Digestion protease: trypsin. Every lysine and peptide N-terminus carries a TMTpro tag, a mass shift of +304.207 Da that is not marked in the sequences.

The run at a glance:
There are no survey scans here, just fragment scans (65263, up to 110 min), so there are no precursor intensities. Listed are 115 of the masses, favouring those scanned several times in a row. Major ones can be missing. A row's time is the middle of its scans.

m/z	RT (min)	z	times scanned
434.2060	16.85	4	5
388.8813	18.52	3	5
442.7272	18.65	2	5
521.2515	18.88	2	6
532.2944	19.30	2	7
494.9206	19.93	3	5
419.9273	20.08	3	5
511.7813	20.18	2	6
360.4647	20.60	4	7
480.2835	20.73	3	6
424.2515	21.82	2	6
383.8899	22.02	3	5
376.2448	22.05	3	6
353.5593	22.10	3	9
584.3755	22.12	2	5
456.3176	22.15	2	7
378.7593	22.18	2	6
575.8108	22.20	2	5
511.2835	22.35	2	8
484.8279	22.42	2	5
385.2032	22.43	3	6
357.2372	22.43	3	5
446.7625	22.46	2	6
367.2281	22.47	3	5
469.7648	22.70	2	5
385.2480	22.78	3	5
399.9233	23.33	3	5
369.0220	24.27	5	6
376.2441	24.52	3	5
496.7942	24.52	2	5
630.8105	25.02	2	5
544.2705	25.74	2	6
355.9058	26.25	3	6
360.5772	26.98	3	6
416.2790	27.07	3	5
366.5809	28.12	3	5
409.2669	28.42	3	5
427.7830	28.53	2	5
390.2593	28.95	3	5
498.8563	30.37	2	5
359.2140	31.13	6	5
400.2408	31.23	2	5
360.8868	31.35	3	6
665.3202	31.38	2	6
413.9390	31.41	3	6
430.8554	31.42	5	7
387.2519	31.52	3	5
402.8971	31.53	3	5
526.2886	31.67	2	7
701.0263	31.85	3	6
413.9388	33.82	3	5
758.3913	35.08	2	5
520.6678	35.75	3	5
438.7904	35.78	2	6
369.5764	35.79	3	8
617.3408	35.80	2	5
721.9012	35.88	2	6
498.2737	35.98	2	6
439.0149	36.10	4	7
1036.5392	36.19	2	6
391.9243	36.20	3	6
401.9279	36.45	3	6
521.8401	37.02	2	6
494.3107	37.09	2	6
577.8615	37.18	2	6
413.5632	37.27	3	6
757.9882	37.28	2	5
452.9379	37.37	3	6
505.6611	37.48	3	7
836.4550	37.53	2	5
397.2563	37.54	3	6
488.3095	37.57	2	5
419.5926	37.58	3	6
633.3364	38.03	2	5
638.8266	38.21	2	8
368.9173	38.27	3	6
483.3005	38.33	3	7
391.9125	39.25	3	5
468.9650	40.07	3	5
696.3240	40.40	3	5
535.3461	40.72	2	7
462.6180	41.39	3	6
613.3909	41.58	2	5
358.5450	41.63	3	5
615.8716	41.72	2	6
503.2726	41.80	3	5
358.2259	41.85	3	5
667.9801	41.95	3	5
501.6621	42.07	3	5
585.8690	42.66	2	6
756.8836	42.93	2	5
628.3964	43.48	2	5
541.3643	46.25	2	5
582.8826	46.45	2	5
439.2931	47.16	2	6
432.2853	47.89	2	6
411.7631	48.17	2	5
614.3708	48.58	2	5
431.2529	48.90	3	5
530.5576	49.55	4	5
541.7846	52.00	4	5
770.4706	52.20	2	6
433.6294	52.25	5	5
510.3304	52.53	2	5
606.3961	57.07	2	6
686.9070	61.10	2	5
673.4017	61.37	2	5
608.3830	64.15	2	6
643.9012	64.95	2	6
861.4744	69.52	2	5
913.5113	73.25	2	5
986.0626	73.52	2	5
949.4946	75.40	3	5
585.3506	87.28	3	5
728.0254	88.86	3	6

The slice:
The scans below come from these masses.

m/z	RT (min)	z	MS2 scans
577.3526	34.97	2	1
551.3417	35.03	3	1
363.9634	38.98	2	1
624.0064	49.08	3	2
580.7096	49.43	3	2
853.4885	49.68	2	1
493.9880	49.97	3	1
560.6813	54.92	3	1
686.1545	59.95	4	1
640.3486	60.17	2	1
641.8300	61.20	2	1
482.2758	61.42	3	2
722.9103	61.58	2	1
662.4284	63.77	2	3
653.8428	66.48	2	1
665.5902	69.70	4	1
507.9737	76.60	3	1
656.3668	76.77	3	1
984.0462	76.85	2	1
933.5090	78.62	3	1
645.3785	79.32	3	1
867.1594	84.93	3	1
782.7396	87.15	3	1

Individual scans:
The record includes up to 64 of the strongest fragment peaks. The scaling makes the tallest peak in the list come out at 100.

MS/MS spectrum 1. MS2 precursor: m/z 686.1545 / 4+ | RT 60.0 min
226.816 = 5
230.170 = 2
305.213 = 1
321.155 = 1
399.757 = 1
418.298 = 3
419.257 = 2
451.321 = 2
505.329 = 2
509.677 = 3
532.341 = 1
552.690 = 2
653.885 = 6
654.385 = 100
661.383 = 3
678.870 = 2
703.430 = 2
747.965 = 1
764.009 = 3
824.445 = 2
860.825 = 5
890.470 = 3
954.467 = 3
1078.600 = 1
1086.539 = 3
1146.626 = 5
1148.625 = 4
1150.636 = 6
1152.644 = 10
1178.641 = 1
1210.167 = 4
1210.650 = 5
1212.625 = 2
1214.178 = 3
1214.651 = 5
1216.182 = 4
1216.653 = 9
Suggested sequence: NLEYFDEPNKKK (confidence 90%)
Peaks accounted for:
  661.383 b3
  1086.539 b6
  509.677 y5 3+
  764.009 y5 2+
  824.445 b4
  419.257 b1
  451.321 y1
  552.690 y6 3+
  305.213 whole tag
  532.341 b2

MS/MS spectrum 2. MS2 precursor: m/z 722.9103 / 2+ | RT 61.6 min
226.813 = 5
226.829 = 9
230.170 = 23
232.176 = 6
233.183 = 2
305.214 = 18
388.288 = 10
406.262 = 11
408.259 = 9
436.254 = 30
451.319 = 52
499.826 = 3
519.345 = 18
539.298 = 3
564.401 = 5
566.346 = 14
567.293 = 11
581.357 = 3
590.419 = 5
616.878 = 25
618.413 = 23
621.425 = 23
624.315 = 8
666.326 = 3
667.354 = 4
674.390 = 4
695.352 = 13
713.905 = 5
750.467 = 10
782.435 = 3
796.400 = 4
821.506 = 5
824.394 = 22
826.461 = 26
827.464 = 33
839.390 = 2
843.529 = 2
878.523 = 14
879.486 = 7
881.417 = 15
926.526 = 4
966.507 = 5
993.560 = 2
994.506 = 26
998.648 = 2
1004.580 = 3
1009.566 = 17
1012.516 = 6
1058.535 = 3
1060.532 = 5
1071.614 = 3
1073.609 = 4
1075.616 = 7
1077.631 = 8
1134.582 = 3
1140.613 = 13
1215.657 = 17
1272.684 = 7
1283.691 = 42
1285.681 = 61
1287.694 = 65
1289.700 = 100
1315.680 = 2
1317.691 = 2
Suggested sequence: MMGAEGLK (confidence 99%)
Peaks accounted for:
  451.319 y1
  436.254 b1
  994.506 b7
  621.425 y3
  824.394 b5
  305.214 whole tag
  1009.566 y7
  881.417 b6
  878.523 y6
  695.352 b4
  567.293 b2
  750.467 y4
  408.259 a1
  624.315 b3
  713.905 precursor-H2O 2+
  821.506 y5
  564.401 y2
  966.507 a7
  667.354 a4
  796.400 a5
  539.298 a2

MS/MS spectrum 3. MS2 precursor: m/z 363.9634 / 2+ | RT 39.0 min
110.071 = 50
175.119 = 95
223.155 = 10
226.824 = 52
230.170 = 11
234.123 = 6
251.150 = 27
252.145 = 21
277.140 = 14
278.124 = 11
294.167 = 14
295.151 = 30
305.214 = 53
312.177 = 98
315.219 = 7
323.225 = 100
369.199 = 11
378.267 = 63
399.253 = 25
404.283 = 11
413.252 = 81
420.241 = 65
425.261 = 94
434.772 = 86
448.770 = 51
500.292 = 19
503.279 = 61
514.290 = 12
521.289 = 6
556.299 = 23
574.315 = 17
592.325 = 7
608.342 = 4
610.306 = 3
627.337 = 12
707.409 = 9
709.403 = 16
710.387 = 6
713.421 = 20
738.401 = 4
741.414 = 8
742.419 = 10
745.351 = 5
Suggested sequence: no confident match

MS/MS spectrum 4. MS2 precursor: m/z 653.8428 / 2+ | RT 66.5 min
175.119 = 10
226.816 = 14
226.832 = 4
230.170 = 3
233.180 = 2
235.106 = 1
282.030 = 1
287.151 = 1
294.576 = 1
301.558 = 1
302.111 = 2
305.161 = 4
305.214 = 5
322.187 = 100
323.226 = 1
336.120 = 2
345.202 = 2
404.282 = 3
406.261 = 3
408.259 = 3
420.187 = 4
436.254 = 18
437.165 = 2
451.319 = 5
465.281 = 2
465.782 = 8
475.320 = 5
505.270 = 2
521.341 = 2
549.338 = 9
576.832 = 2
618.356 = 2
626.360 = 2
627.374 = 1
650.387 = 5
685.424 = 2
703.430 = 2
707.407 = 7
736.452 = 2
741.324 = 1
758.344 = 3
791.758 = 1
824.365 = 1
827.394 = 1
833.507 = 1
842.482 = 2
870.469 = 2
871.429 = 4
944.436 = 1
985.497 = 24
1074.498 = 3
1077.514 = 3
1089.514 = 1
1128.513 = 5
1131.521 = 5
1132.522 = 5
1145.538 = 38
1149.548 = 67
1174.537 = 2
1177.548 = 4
Suggested sequence: MITGYDFR (confidence 99%)
Peaks accounted for:
  322.187 y2
  985.497 b6
  436.254 b1
  175.119 y1
  549.338 b2
  707.407 b4
  650.387 b3
  305.214 whole tag
  305.161 y2-NH3
  871.429 y7
  420.187 y3-NH3
  758.344 y6
  408.259 a1
  521.341 a2
  437.165 int. TGYD
  870.469 b5
  336.120 int. GYD
  741.324 y6-NH3

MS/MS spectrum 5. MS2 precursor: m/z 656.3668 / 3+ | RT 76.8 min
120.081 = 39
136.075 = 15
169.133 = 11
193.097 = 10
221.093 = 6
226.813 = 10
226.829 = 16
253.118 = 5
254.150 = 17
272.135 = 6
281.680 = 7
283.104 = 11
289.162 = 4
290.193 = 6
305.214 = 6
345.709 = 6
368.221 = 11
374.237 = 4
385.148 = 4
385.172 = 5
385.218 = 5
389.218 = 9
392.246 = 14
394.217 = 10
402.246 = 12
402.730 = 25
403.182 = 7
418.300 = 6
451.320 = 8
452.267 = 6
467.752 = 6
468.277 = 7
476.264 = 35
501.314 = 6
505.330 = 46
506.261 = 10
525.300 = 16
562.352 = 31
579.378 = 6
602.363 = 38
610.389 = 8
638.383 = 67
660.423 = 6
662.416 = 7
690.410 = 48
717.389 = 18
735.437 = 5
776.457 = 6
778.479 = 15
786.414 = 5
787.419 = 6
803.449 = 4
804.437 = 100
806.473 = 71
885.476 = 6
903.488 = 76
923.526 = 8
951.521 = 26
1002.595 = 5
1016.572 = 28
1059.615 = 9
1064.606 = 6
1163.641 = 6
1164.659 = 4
Suggested sequence: SLGQNFLVSDTVINR (confidence 99%)
Peaks accounted for:
  903.488 y8
  690.410 b4
  505.330 b2
  120.081 imm. F
  602.363 y5
  562.352 b3
  1016.572 y9
  951.521 b6
  717.389 y6
  392.246 b1
  402.246 y3
  923.526 a6
  662.416 a4
  403.182 int. VSDT
  272.135 y2-NH3
  787.419 b5-NH3
  501.314 y4
  305.214 whole tag
  885.476 y8-H2O
  1163.641 y10
  1064.606 b7
  786.414 y7-H2O
  385.218 y3-NH3
  289.162 y2

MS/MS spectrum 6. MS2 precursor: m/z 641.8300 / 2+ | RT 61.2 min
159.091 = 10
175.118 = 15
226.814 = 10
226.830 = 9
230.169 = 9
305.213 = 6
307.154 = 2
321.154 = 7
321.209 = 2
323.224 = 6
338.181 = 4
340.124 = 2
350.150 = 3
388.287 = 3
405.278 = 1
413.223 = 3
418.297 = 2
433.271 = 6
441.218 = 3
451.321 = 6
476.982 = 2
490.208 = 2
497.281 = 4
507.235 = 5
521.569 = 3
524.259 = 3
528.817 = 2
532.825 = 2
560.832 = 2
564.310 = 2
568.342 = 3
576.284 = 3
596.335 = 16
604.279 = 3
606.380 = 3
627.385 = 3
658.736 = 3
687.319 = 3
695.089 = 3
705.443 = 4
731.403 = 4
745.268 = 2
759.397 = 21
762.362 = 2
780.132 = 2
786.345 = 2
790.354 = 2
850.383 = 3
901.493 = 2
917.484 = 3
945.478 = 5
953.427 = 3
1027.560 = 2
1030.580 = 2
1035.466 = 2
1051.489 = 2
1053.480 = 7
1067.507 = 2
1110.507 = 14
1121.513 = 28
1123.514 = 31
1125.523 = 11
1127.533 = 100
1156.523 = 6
Suggested sequence: GAYYWYR (confidence 99%)
Peaks accounted for:
  759.397 b4
  596.335 b3
  175.118 y1
  159.091 imm. W
  321.154 y2-NH3
  433.271 b2
  305.213 whole tag
  507.235 y3-NH3
  945.478 b5
  731.403 a4
  338.181 y2
  917.484 a5
  524.259 y3
  850.383 y5
  687.319 y4
  568.342 a3
  405.278 a2

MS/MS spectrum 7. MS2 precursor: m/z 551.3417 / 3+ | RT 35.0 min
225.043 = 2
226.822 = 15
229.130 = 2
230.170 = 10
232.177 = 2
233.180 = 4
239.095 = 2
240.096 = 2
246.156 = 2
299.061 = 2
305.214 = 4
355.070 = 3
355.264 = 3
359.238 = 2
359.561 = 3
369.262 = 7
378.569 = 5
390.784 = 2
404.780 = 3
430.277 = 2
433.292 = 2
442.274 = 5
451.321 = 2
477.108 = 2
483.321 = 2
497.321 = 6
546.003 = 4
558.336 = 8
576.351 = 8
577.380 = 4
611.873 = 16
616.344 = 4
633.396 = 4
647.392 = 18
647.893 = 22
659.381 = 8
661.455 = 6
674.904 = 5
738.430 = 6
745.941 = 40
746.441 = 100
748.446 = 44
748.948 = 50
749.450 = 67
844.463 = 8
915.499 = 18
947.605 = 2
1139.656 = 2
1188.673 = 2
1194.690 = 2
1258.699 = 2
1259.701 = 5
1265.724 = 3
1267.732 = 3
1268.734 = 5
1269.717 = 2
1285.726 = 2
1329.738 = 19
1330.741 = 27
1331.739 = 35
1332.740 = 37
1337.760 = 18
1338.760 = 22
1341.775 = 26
Suggested sequence: KAGQTGAAIAR (confidence 90%)
Peaks accounted for:
  647.893 b8 2+ isotope
  915.499 y10
  647.392 b8 2+
  611.873 b7 2+
  659.381 y7
  558.336 y6
  576.351 b6 2+
  844.463 y9
  369.262 b1 2+
  497.321 b4 2+
  305.214 whole tag
  404.780 b2 2+
  430.277 y4
  229.130 y2-NH3
  246.156 y2
  433.292 b3 2+
  359.238 y3

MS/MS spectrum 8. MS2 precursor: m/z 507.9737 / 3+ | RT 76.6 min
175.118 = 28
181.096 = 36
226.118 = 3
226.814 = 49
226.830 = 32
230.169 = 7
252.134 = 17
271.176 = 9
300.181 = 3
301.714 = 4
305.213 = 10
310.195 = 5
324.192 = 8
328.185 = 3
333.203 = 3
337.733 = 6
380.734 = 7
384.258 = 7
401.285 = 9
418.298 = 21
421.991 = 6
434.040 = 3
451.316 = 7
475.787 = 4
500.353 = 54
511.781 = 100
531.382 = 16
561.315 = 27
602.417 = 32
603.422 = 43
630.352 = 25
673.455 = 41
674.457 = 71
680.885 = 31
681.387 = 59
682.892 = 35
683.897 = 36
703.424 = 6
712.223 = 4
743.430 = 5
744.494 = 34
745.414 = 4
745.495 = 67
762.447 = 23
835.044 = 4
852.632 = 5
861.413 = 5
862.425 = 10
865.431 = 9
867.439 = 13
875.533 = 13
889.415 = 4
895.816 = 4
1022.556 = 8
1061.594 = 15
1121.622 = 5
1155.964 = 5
Suggested sequence: RGELFDVLIR (confidence 99%)
Peaks accounted for:
  511.781 b6 2+
  500.353 y4
  175.118 y1
  561.315 b7 2+
  630.352 b3-NH3
  762.447 y6
  1061.594 y9
  875.533 y7
  305.213 whole tag
  401.285 y3
  271.176 y2-NH3
  324.192 b3 2+
  1022.556 b6
  384.258 y3-NH3
  380.734 b4 2+
  743.430 b4-NH3
  1121.622 b7
  745.414 y6-NH3
  328.185 int. DVL

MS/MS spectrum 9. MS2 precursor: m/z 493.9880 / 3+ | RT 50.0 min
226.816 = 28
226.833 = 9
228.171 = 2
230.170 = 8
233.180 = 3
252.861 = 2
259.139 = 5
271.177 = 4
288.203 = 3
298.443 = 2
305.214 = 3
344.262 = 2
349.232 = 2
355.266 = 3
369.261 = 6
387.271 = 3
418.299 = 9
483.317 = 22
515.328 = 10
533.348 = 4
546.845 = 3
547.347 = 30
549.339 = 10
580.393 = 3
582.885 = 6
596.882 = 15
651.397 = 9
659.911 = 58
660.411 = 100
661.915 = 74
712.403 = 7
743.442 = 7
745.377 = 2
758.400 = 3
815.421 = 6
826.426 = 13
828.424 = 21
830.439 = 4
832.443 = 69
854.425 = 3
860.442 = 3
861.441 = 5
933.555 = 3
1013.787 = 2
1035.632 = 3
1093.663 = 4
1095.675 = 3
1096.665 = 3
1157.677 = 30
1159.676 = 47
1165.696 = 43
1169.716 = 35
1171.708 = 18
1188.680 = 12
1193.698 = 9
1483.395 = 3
Suggested sequence: KVEQVLR (confidence 90%)
Peaks accounted for:
  547.347 b4 2+
  483.317 b3 2+
  596.882 b5 2+
  515.328 y4
  743.442 y6
  369.261 b1 2+
  271.177 y2-NH3
  305.214 whole tag
  288.203 y2
  387.271 y3

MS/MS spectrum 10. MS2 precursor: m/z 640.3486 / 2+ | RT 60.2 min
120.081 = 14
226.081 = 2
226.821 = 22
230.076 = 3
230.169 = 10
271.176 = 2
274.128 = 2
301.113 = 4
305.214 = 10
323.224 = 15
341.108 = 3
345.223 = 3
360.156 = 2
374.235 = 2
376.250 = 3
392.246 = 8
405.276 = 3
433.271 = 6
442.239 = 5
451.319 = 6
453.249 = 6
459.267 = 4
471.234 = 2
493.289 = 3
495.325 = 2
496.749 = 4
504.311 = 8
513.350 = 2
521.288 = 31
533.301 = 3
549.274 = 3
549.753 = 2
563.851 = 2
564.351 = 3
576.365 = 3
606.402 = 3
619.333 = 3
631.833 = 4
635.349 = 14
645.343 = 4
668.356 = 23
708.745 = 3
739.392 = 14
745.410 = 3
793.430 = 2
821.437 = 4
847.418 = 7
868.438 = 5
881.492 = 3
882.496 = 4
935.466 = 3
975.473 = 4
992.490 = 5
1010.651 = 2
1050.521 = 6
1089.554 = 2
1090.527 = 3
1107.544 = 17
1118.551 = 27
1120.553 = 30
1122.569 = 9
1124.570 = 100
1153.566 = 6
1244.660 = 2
Suggested sequence: QAMWNGLR (confidence 90%)
Peaks accounted for:
  635.349 b3
  305.214 whole tag
  504.311 b2
  847.418 y7
  433.271 b1
  442.239 y4-NH3
  992.490 b6
  459.267 y4
  975.473 b6-NH3
  631.833 precursor-NH3 2+
  821.437 b4
  645.343 y5
  935.466 b5
  405.276 a1
  345.223 y3
  793.430 a4
  271.176 y2-NH3

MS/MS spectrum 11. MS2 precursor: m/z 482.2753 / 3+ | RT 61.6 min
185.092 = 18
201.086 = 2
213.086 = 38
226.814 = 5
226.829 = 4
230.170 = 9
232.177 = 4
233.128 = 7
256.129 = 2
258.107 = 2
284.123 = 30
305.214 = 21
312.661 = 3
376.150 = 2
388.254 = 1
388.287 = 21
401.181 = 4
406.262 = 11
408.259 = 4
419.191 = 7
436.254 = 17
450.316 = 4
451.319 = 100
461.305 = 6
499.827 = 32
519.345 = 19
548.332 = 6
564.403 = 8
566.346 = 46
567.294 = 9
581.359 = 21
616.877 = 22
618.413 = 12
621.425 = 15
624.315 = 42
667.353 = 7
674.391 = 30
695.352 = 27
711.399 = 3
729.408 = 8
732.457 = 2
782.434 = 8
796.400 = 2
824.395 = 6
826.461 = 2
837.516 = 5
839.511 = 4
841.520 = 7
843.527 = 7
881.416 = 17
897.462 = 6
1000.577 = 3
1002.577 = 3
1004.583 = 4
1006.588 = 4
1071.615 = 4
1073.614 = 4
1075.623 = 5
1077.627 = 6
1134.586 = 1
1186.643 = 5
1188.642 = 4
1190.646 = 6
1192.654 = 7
The same neutral mass as scan 2, in a different charge state and at about the same time. Shared peaks include scan 2's b2, b3, b4, b5, b6, y1, y2 and y3.
Suggested sequence: MMGAEGLK (confidence 99%)
Peaks accounted for:
  451.319 y1
  624.315 b3
  695.352 b4
  305.214 whole tag
  881.416 b6
  436.254 b1
  621.425 y3
  567.294 b2
  564.403 y2
  667.353 a4
  824.395 b5
  408.259 a1
  258.107 int. GAE
  796.400 a5
  732.457 y4-H2O

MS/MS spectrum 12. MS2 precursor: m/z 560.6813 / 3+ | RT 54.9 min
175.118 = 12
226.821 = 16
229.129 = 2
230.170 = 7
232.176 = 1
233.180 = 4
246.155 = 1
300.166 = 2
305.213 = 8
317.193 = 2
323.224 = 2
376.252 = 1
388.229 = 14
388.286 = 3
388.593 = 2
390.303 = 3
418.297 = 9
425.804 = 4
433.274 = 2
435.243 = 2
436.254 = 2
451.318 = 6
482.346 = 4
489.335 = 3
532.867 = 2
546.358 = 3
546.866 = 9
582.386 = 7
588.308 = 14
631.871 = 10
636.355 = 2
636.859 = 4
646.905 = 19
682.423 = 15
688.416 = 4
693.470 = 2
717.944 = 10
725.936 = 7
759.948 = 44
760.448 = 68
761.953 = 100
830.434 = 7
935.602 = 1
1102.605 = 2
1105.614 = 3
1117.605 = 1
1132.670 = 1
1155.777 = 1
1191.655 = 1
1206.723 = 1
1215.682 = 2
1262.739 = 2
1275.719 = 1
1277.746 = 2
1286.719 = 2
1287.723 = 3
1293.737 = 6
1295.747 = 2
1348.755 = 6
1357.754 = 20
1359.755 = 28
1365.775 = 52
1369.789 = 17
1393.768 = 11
Suggested sequence: IKLEAEAAAR (confidence 99%)
Peaks accounted for:
  646.905 b6 2+
  682.423 b7 2+
  388.229 y4
  588.308 y6
  175.118 y1
  717.944 b8 2+
  631.871 y9 2+
  418.297 b1
  546.866 b4 2+
  305.213 whole tag
  830.434 y8
  582.386 b5 2+
  482.346 b3 2+
  425.804 b2 2+
  390.303 a1
  1262.739 y9
  300.166 y3-NH3
  229.129 y2-NH3
  317.193 y3
  246.155 y2

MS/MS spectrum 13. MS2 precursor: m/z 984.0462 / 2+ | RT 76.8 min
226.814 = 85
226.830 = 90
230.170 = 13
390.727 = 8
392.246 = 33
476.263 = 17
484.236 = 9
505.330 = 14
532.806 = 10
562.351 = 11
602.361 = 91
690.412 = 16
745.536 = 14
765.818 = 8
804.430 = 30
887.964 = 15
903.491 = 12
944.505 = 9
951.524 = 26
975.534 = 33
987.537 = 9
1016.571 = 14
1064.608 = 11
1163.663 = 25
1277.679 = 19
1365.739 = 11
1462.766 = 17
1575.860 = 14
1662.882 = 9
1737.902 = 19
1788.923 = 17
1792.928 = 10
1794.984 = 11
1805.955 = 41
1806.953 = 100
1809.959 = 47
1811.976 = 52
Same neutral mass as scan 5, at another charge and at about the same time. Shared peaks include that scan's b2, b3, b4, b6, b7, y5, y8 and y9.
Suggested sequence: SLGQNFLVSDTVINR (confidence 99%)
Peaks accounted for:
  602.361 y5
  392.246 b1
  975.534 precursor-NH3 2+
  804.430 y7
  951.524 b6
  1163.663 b8
  1277.679 y11
  1462.766 y13
  690.412 b4
  1575.860 y14
  1016.571 y9
  505.330 b2
  903.491 y8
  1064.608 b7
  1365.739 b10
  562.351 b3

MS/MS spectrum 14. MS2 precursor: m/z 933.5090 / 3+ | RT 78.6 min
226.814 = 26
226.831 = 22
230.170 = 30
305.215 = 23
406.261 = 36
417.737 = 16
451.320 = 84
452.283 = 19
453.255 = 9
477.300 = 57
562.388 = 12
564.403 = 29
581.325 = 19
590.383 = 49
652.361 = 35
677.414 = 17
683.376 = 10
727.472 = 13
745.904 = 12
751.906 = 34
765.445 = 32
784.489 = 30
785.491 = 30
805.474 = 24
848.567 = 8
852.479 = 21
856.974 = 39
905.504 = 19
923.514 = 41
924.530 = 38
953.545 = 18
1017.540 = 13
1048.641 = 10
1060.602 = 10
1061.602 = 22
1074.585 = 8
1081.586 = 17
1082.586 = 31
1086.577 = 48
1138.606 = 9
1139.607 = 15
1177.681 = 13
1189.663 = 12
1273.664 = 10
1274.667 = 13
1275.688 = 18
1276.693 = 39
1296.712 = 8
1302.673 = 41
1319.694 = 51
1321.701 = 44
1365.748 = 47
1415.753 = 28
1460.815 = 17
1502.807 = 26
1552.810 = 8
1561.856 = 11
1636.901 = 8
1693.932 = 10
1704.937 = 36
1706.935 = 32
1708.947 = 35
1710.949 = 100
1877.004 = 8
Suggested sequence: FEAISAYPIHGMEEAAGIKR (confidence 99%)
Peaks accounted for:
  1086.577 b7
  1365.748 y10
  923.514 b6
  856.974 y13 2+
  652.361 b3
  751.906 y11 2+
  765.445 b4
  1415.753 b10-H2O
  1502.807 y11
  305.215 whole tag
  852.479 b5
  452.283 b1
  581.325 b2
  905.504 b6-H2O
  1017.540 y16 2+
  1177.681 y8
  745.904 b11 2+
  1048.641 y7
  683.376 y10 2+
  848.567 y5
  1296.712 b9
Probably co-isolated: TAISQFEGYIK [z=2] - y1 451.320, b2 477.300, y2 564.403, b3 590.383, b4 677.414, y4 784.489, b5 805.474, y6 1060.602, b7 1081.586, b8 1138.606, y8 1275.688

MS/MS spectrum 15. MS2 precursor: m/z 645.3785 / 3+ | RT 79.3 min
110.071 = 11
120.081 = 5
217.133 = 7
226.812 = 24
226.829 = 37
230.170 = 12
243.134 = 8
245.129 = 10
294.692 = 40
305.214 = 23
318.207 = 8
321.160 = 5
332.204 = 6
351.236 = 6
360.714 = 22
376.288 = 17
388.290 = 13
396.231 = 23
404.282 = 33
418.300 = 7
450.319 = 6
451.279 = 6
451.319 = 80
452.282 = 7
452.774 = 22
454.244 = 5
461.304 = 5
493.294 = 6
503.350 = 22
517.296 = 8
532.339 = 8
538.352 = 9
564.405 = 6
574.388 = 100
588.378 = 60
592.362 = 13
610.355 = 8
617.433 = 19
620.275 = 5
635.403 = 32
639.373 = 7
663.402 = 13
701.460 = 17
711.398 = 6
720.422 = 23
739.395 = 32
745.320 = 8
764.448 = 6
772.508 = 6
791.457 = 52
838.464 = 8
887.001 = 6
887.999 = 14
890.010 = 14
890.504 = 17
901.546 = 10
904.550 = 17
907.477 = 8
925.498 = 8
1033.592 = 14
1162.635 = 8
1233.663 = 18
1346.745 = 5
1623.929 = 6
Suggested sequence: STVAGALEEALHK (confidence 99%)
Peaks accounted for:
  451.319 y1
  588.378 y2
  791.457 b6
  294.692 y2 2+
  720.422 b5
  305.214 whole tag
  1233.663 b10
  701.460 y3
  904.550 b7
  1033.592 b8
  592.362 b3
  663.402 b4
  110.071 imm. H
  901.546 y5
  1162.635 b9
  639.373 precursor-H2O 3+
  351.236 y3 2+
  493.294 b2
  451.279 y5 2+
  772.508 y4
  1346.745 b11
Probably co-isolated: FTGEVSLTGQPFVM[+15.9949]EPSK [z=4] - y2 538.352, b3 610.355, y3 635.403, b4 739.395, y4 764.448, b5 838.464, b6 925.498

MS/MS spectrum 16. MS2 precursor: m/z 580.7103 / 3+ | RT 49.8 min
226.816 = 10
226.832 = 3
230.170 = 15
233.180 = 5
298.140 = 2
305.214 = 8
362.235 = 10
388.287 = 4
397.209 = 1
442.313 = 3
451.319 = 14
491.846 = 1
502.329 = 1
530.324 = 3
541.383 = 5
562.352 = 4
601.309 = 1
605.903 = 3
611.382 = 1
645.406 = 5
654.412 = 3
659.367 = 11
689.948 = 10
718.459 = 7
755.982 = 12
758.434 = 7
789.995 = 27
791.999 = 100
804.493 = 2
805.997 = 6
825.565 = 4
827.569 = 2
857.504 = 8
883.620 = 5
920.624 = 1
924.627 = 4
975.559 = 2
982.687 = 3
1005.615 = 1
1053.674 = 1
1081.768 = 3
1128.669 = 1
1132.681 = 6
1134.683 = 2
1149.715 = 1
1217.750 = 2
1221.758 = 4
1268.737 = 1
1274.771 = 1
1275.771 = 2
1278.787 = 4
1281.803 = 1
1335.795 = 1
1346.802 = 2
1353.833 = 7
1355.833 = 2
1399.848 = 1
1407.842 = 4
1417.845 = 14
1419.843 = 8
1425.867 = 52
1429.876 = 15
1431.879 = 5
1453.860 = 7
Suggested sequence: GPAEVVKK (confidence 99%)
Peaks accounted for:
  451.319 y1
  659.367 b4
  362.235 b1
  689.948 y7 2+
  305.214 whole tag
  857.504 b6
  758.434 b5
  645.406 b7 2+
  541.383 y4 2+
  883.620 y2
  982.687 y3
  530.324 b3
  605.903 y5 2+
  442.313 y2 2+
  298.140 int. PAE
  491.846 y3 2+
  502.329 a3
  397.209 int. PAEV

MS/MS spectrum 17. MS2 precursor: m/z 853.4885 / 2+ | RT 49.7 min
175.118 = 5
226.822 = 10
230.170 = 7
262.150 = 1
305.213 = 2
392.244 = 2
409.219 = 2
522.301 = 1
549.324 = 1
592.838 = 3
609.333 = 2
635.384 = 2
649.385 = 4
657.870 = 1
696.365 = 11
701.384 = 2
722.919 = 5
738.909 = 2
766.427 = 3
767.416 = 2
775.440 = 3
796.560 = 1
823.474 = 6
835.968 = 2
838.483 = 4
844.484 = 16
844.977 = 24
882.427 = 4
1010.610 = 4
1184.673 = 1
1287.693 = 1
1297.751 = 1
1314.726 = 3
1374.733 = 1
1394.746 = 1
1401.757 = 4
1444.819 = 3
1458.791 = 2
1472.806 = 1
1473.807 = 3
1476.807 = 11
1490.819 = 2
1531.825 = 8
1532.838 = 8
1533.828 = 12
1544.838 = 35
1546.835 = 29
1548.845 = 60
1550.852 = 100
Suggested sequence: SKGESSLFSR (confidence 99%)
Peaks accounted for:
  844.977 precursor-NH3 2+
  844.484 precursor-H2O 2+
  696.365 y6
  722.919 b8 2+
  175.118 y1
  649.385 b7 2+
  882.427 y8
  1010.610 b4
  766.427 b9 2+
  1314.726 y9
  592.838 b6 2+
  1444.819 b8
  305.213 whole tag
  392.244 b1
  609.333 y5
  409.219 y3
  549.324 b5 2+
  657.870 y9 2+
  1297.751 b7
  522.301 y4
  262.150 y2
  796.560 a2
  1184.673 b6

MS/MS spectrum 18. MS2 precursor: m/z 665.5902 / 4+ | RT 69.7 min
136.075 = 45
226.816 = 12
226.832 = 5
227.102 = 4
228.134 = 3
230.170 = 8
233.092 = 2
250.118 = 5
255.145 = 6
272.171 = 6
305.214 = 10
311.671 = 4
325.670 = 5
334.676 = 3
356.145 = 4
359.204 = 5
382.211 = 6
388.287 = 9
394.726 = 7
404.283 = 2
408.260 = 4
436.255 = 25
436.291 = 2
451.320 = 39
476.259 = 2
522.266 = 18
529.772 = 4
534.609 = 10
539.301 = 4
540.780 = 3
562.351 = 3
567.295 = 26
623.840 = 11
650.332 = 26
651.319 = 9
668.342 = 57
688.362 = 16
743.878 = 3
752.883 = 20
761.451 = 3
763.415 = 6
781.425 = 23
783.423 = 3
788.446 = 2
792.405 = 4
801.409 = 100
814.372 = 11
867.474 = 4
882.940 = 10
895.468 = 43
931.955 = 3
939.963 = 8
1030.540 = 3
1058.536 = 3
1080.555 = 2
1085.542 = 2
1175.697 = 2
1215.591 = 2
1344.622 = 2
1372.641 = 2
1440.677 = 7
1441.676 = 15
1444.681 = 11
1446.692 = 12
Suggested sequence: MMTLNYPEEKYEYSPR (confidence 99%)
Peaks accounted for:
  801.409 y10 2+
  668.342 b3
  136.075 imm. Y
  895.468 b5
  567.295 b2
  650.332 b3-H2O
  436.255 b1
  781.425 b4
  752.883 y9 2+
  522.266 y4
  688.362 y8 2+
  814.372 y6
  623.840 y7 2+
  305.214 whole tag
  534.609 y10 3+
  882.940 y11 2+
  939.963 y12 2+
  763.415 b4-H2O
  272.171 y2
  255.145 y2-NH3
  359.204 y3
  867.474 a5
  227.102 int. PE
  356.145 int. PEE
  408.260 a1
  539.301 a2
  792.405 y10-H2O 2+
  1058.536 b6
  743.878 y9-H2O 2+
  562.351 int. EK
  228.134 int. LN
  1030.540 a6
  788.446 int. PEEK
  1080.555 int. PEEKYE

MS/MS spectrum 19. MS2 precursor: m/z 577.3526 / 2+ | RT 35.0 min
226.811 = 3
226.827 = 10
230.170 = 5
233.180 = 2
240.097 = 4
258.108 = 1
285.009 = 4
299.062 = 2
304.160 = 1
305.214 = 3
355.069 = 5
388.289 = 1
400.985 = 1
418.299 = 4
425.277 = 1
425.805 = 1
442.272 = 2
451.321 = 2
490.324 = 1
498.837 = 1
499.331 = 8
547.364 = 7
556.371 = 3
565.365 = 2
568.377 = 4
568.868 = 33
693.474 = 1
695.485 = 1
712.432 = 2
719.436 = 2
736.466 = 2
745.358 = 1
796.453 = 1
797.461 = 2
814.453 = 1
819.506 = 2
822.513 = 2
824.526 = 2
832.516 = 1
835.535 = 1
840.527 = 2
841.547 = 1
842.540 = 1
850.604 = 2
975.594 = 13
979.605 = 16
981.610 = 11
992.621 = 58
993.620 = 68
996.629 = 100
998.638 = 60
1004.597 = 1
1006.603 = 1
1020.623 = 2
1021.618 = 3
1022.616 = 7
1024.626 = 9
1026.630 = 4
Suggested sequence: unassigned

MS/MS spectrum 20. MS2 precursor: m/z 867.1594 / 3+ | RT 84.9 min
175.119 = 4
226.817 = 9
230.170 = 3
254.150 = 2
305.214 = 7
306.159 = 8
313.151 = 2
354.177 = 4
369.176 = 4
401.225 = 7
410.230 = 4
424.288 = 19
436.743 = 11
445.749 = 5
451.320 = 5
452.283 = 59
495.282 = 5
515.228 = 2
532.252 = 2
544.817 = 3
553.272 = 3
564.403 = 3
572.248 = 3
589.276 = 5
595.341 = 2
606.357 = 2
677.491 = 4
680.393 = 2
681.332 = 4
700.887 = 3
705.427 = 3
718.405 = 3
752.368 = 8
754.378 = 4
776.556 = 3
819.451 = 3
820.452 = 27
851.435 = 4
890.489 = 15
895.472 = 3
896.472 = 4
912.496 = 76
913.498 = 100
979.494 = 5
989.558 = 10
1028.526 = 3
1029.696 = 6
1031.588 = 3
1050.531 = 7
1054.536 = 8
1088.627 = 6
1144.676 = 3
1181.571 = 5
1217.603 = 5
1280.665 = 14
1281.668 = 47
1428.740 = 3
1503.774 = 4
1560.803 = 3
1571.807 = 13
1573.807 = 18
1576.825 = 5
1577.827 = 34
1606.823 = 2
Suggested sequence: FLDSTADYPQQPGVVLIK (confidence 99%)
Peaks accounted for:
  452.283 b1
  424.288 a1
  1054.536 b7
  305.214 whole tag
  1029.696 y7
  1217.603 b8
  451.320 y1
  677.491 y3
  564.403 y2
  776.556 y4
  680.393 b3
Probably co-isolated: ALNDTAVVTQTMAQVAQSYQR [z=3] - y1 175.119, y4 553.272, y5 681.332, b4 718.405, y6 752.368, b5 819.451, y7 851.435, b6 890.489, y8 979.494, b7 989.558, y9 1050.531, b8 1088.627, y10 1181.571

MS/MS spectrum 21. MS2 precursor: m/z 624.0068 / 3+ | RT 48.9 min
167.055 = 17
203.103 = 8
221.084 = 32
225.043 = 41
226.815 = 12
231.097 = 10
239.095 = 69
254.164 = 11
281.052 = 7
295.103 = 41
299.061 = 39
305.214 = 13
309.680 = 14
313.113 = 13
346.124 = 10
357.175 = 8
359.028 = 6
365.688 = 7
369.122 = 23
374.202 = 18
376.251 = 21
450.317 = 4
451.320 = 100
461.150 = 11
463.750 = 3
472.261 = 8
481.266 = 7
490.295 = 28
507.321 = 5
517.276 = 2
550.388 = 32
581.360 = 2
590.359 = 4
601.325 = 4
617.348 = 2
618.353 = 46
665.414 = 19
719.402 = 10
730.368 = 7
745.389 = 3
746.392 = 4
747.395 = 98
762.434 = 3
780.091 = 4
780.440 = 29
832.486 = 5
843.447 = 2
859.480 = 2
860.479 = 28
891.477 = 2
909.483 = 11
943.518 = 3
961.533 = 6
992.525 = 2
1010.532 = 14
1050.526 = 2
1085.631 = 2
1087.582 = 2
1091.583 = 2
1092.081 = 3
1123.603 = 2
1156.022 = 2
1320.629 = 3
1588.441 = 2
Suggested sequence: ANQEITEN[+0.9840]DVK (confidence 99%)
Peaks accounted for:
  451.320 y1
  747.395 b4
  618.353 b3
  550.388 y2
  780.440 y4
  860.479 b5
  490.295 b2
  376.251 b1
  665.414 y3
  1010.532 y6
  305.214 whole tag
  461.150 int. TEN[+0.9840]D
  909.483 y5
  346.124 int. TEN[+0.9840]
  231.097 int. TE
  719.402 a4
  203.103 int. TE-CO
  730.368 b4-NH3
  961.533 b6
  832.486 a5
  590.359 a3
  601.325 b3-NH3
  1320.629 b9
  943.518 b6-H2O
  762.434 y4-H2O
  891.477 y5-H2O
  992.525 y6-H2O
  843.447 b5-NH3

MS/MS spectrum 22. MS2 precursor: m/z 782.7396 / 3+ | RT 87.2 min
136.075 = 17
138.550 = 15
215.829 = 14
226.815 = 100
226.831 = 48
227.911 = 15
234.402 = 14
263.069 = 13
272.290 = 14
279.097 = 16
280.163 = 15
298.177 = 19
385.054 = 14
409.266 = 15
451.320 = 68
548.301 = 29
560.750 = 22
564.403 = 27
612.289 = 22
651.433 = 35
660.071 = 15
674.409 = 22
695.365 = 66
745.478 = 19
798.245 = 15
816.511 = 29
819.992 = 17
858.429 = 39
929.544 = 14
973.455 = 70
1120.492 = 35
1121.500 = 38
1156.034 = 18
Suggested sequence: DQFYDM[+15.9949]PSLFMSLK (confidence 99%)
Peaks accounted for:
  973.455 b5
  451.320 y1
  695.365 b3
  858.429 b4
  1121.500 b6 isotope
  1120.492 b6
  651.433 y3
  548.301 b2
  564.403 y2
  298.177 int. PSL
  136.075 imm. Y
  279.097 int. YD
  280.163 int. PSL-H2O
  929.544 y5
  263.069 int. DM[+15.9949]

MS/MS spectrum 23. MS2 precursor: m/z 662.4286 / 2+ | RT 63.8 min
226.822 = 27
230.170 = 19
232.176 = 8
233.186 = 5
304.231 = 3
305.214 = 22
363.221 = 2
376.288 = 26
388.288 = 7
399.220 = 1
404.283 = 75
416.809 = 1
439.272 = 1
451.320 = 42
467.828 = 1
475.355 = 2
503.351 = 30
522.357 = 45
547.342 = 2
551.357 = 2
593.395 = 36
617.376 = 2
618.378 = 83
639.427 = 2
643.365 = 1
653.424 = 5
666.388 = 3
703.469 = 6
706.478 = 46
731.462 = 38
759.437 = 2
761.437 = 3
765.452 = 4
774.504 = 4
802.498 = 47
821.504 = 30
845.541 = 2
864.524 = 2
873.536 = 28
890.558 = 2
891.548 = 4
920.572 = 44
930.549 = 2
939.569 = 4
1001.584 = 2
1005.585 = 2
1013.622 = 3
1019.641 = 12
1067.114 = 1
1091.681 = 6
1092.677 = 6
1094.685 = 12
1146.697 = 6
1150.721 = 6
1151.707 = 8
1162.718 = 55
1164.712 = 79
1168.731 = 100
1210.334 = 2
Suggested sequence: VVDLAAK (confidence 99%)
Peaks accounted for:
  618.378 b3
  404.283 b1
  802.498 b5
  706.478 y4
  522.357 y2
  920.572 y6
  451.320 y1
  731.462 b4
  593.395 y3
  503.351 b2
  821.504 y5
  873.536 b6
  376.288 a1
  305.214 whole tag
  703.469 a4
  653.424 precursor-H2O 2+
  774.504 a5
  845.541 a6
  475.355 a2
  399.220 int. VDLA

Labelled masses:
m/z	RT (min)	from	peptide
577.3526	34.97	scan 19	unknown
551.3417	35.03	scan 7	KAGQTGAAIAR
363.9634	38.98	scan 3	unknown
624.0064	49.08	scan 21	ANQEITEN[+0.9840]DVK
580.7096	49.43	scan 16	GPAEVVKK
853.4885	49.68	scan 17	SKGESSLFSR
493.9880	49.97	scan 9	KVEQVLR
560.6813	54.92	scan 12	IKLEAEAAAR
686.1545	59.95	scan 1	NLEYFDEPNKKK
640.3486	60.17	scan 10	QAMWNGLR
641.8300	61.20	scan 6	GAYYWYR
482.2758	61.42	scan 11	MMGAEGLK
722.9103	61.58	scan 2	MMGAEGLK
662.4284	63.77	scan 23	VVDLAAK
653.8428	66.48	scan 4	MITGYDFR
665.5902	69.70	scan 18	MMTLNYPEEKYEYSPR
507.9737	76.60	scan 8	RGELFDVLIR
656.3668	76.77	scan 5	SLGQNFLVSDTVINR
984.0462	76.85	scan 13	SLGQNFLVSDTVINR
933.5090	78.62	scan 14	FEAISAYPIHGMEEAAGIKR
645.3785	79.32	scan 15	STVAGALEEALHK
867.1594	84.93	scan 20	FLDSTADYPQQPGVVLIK
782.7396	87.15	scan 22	DQFYDM[+15.9949]PSLFMSLK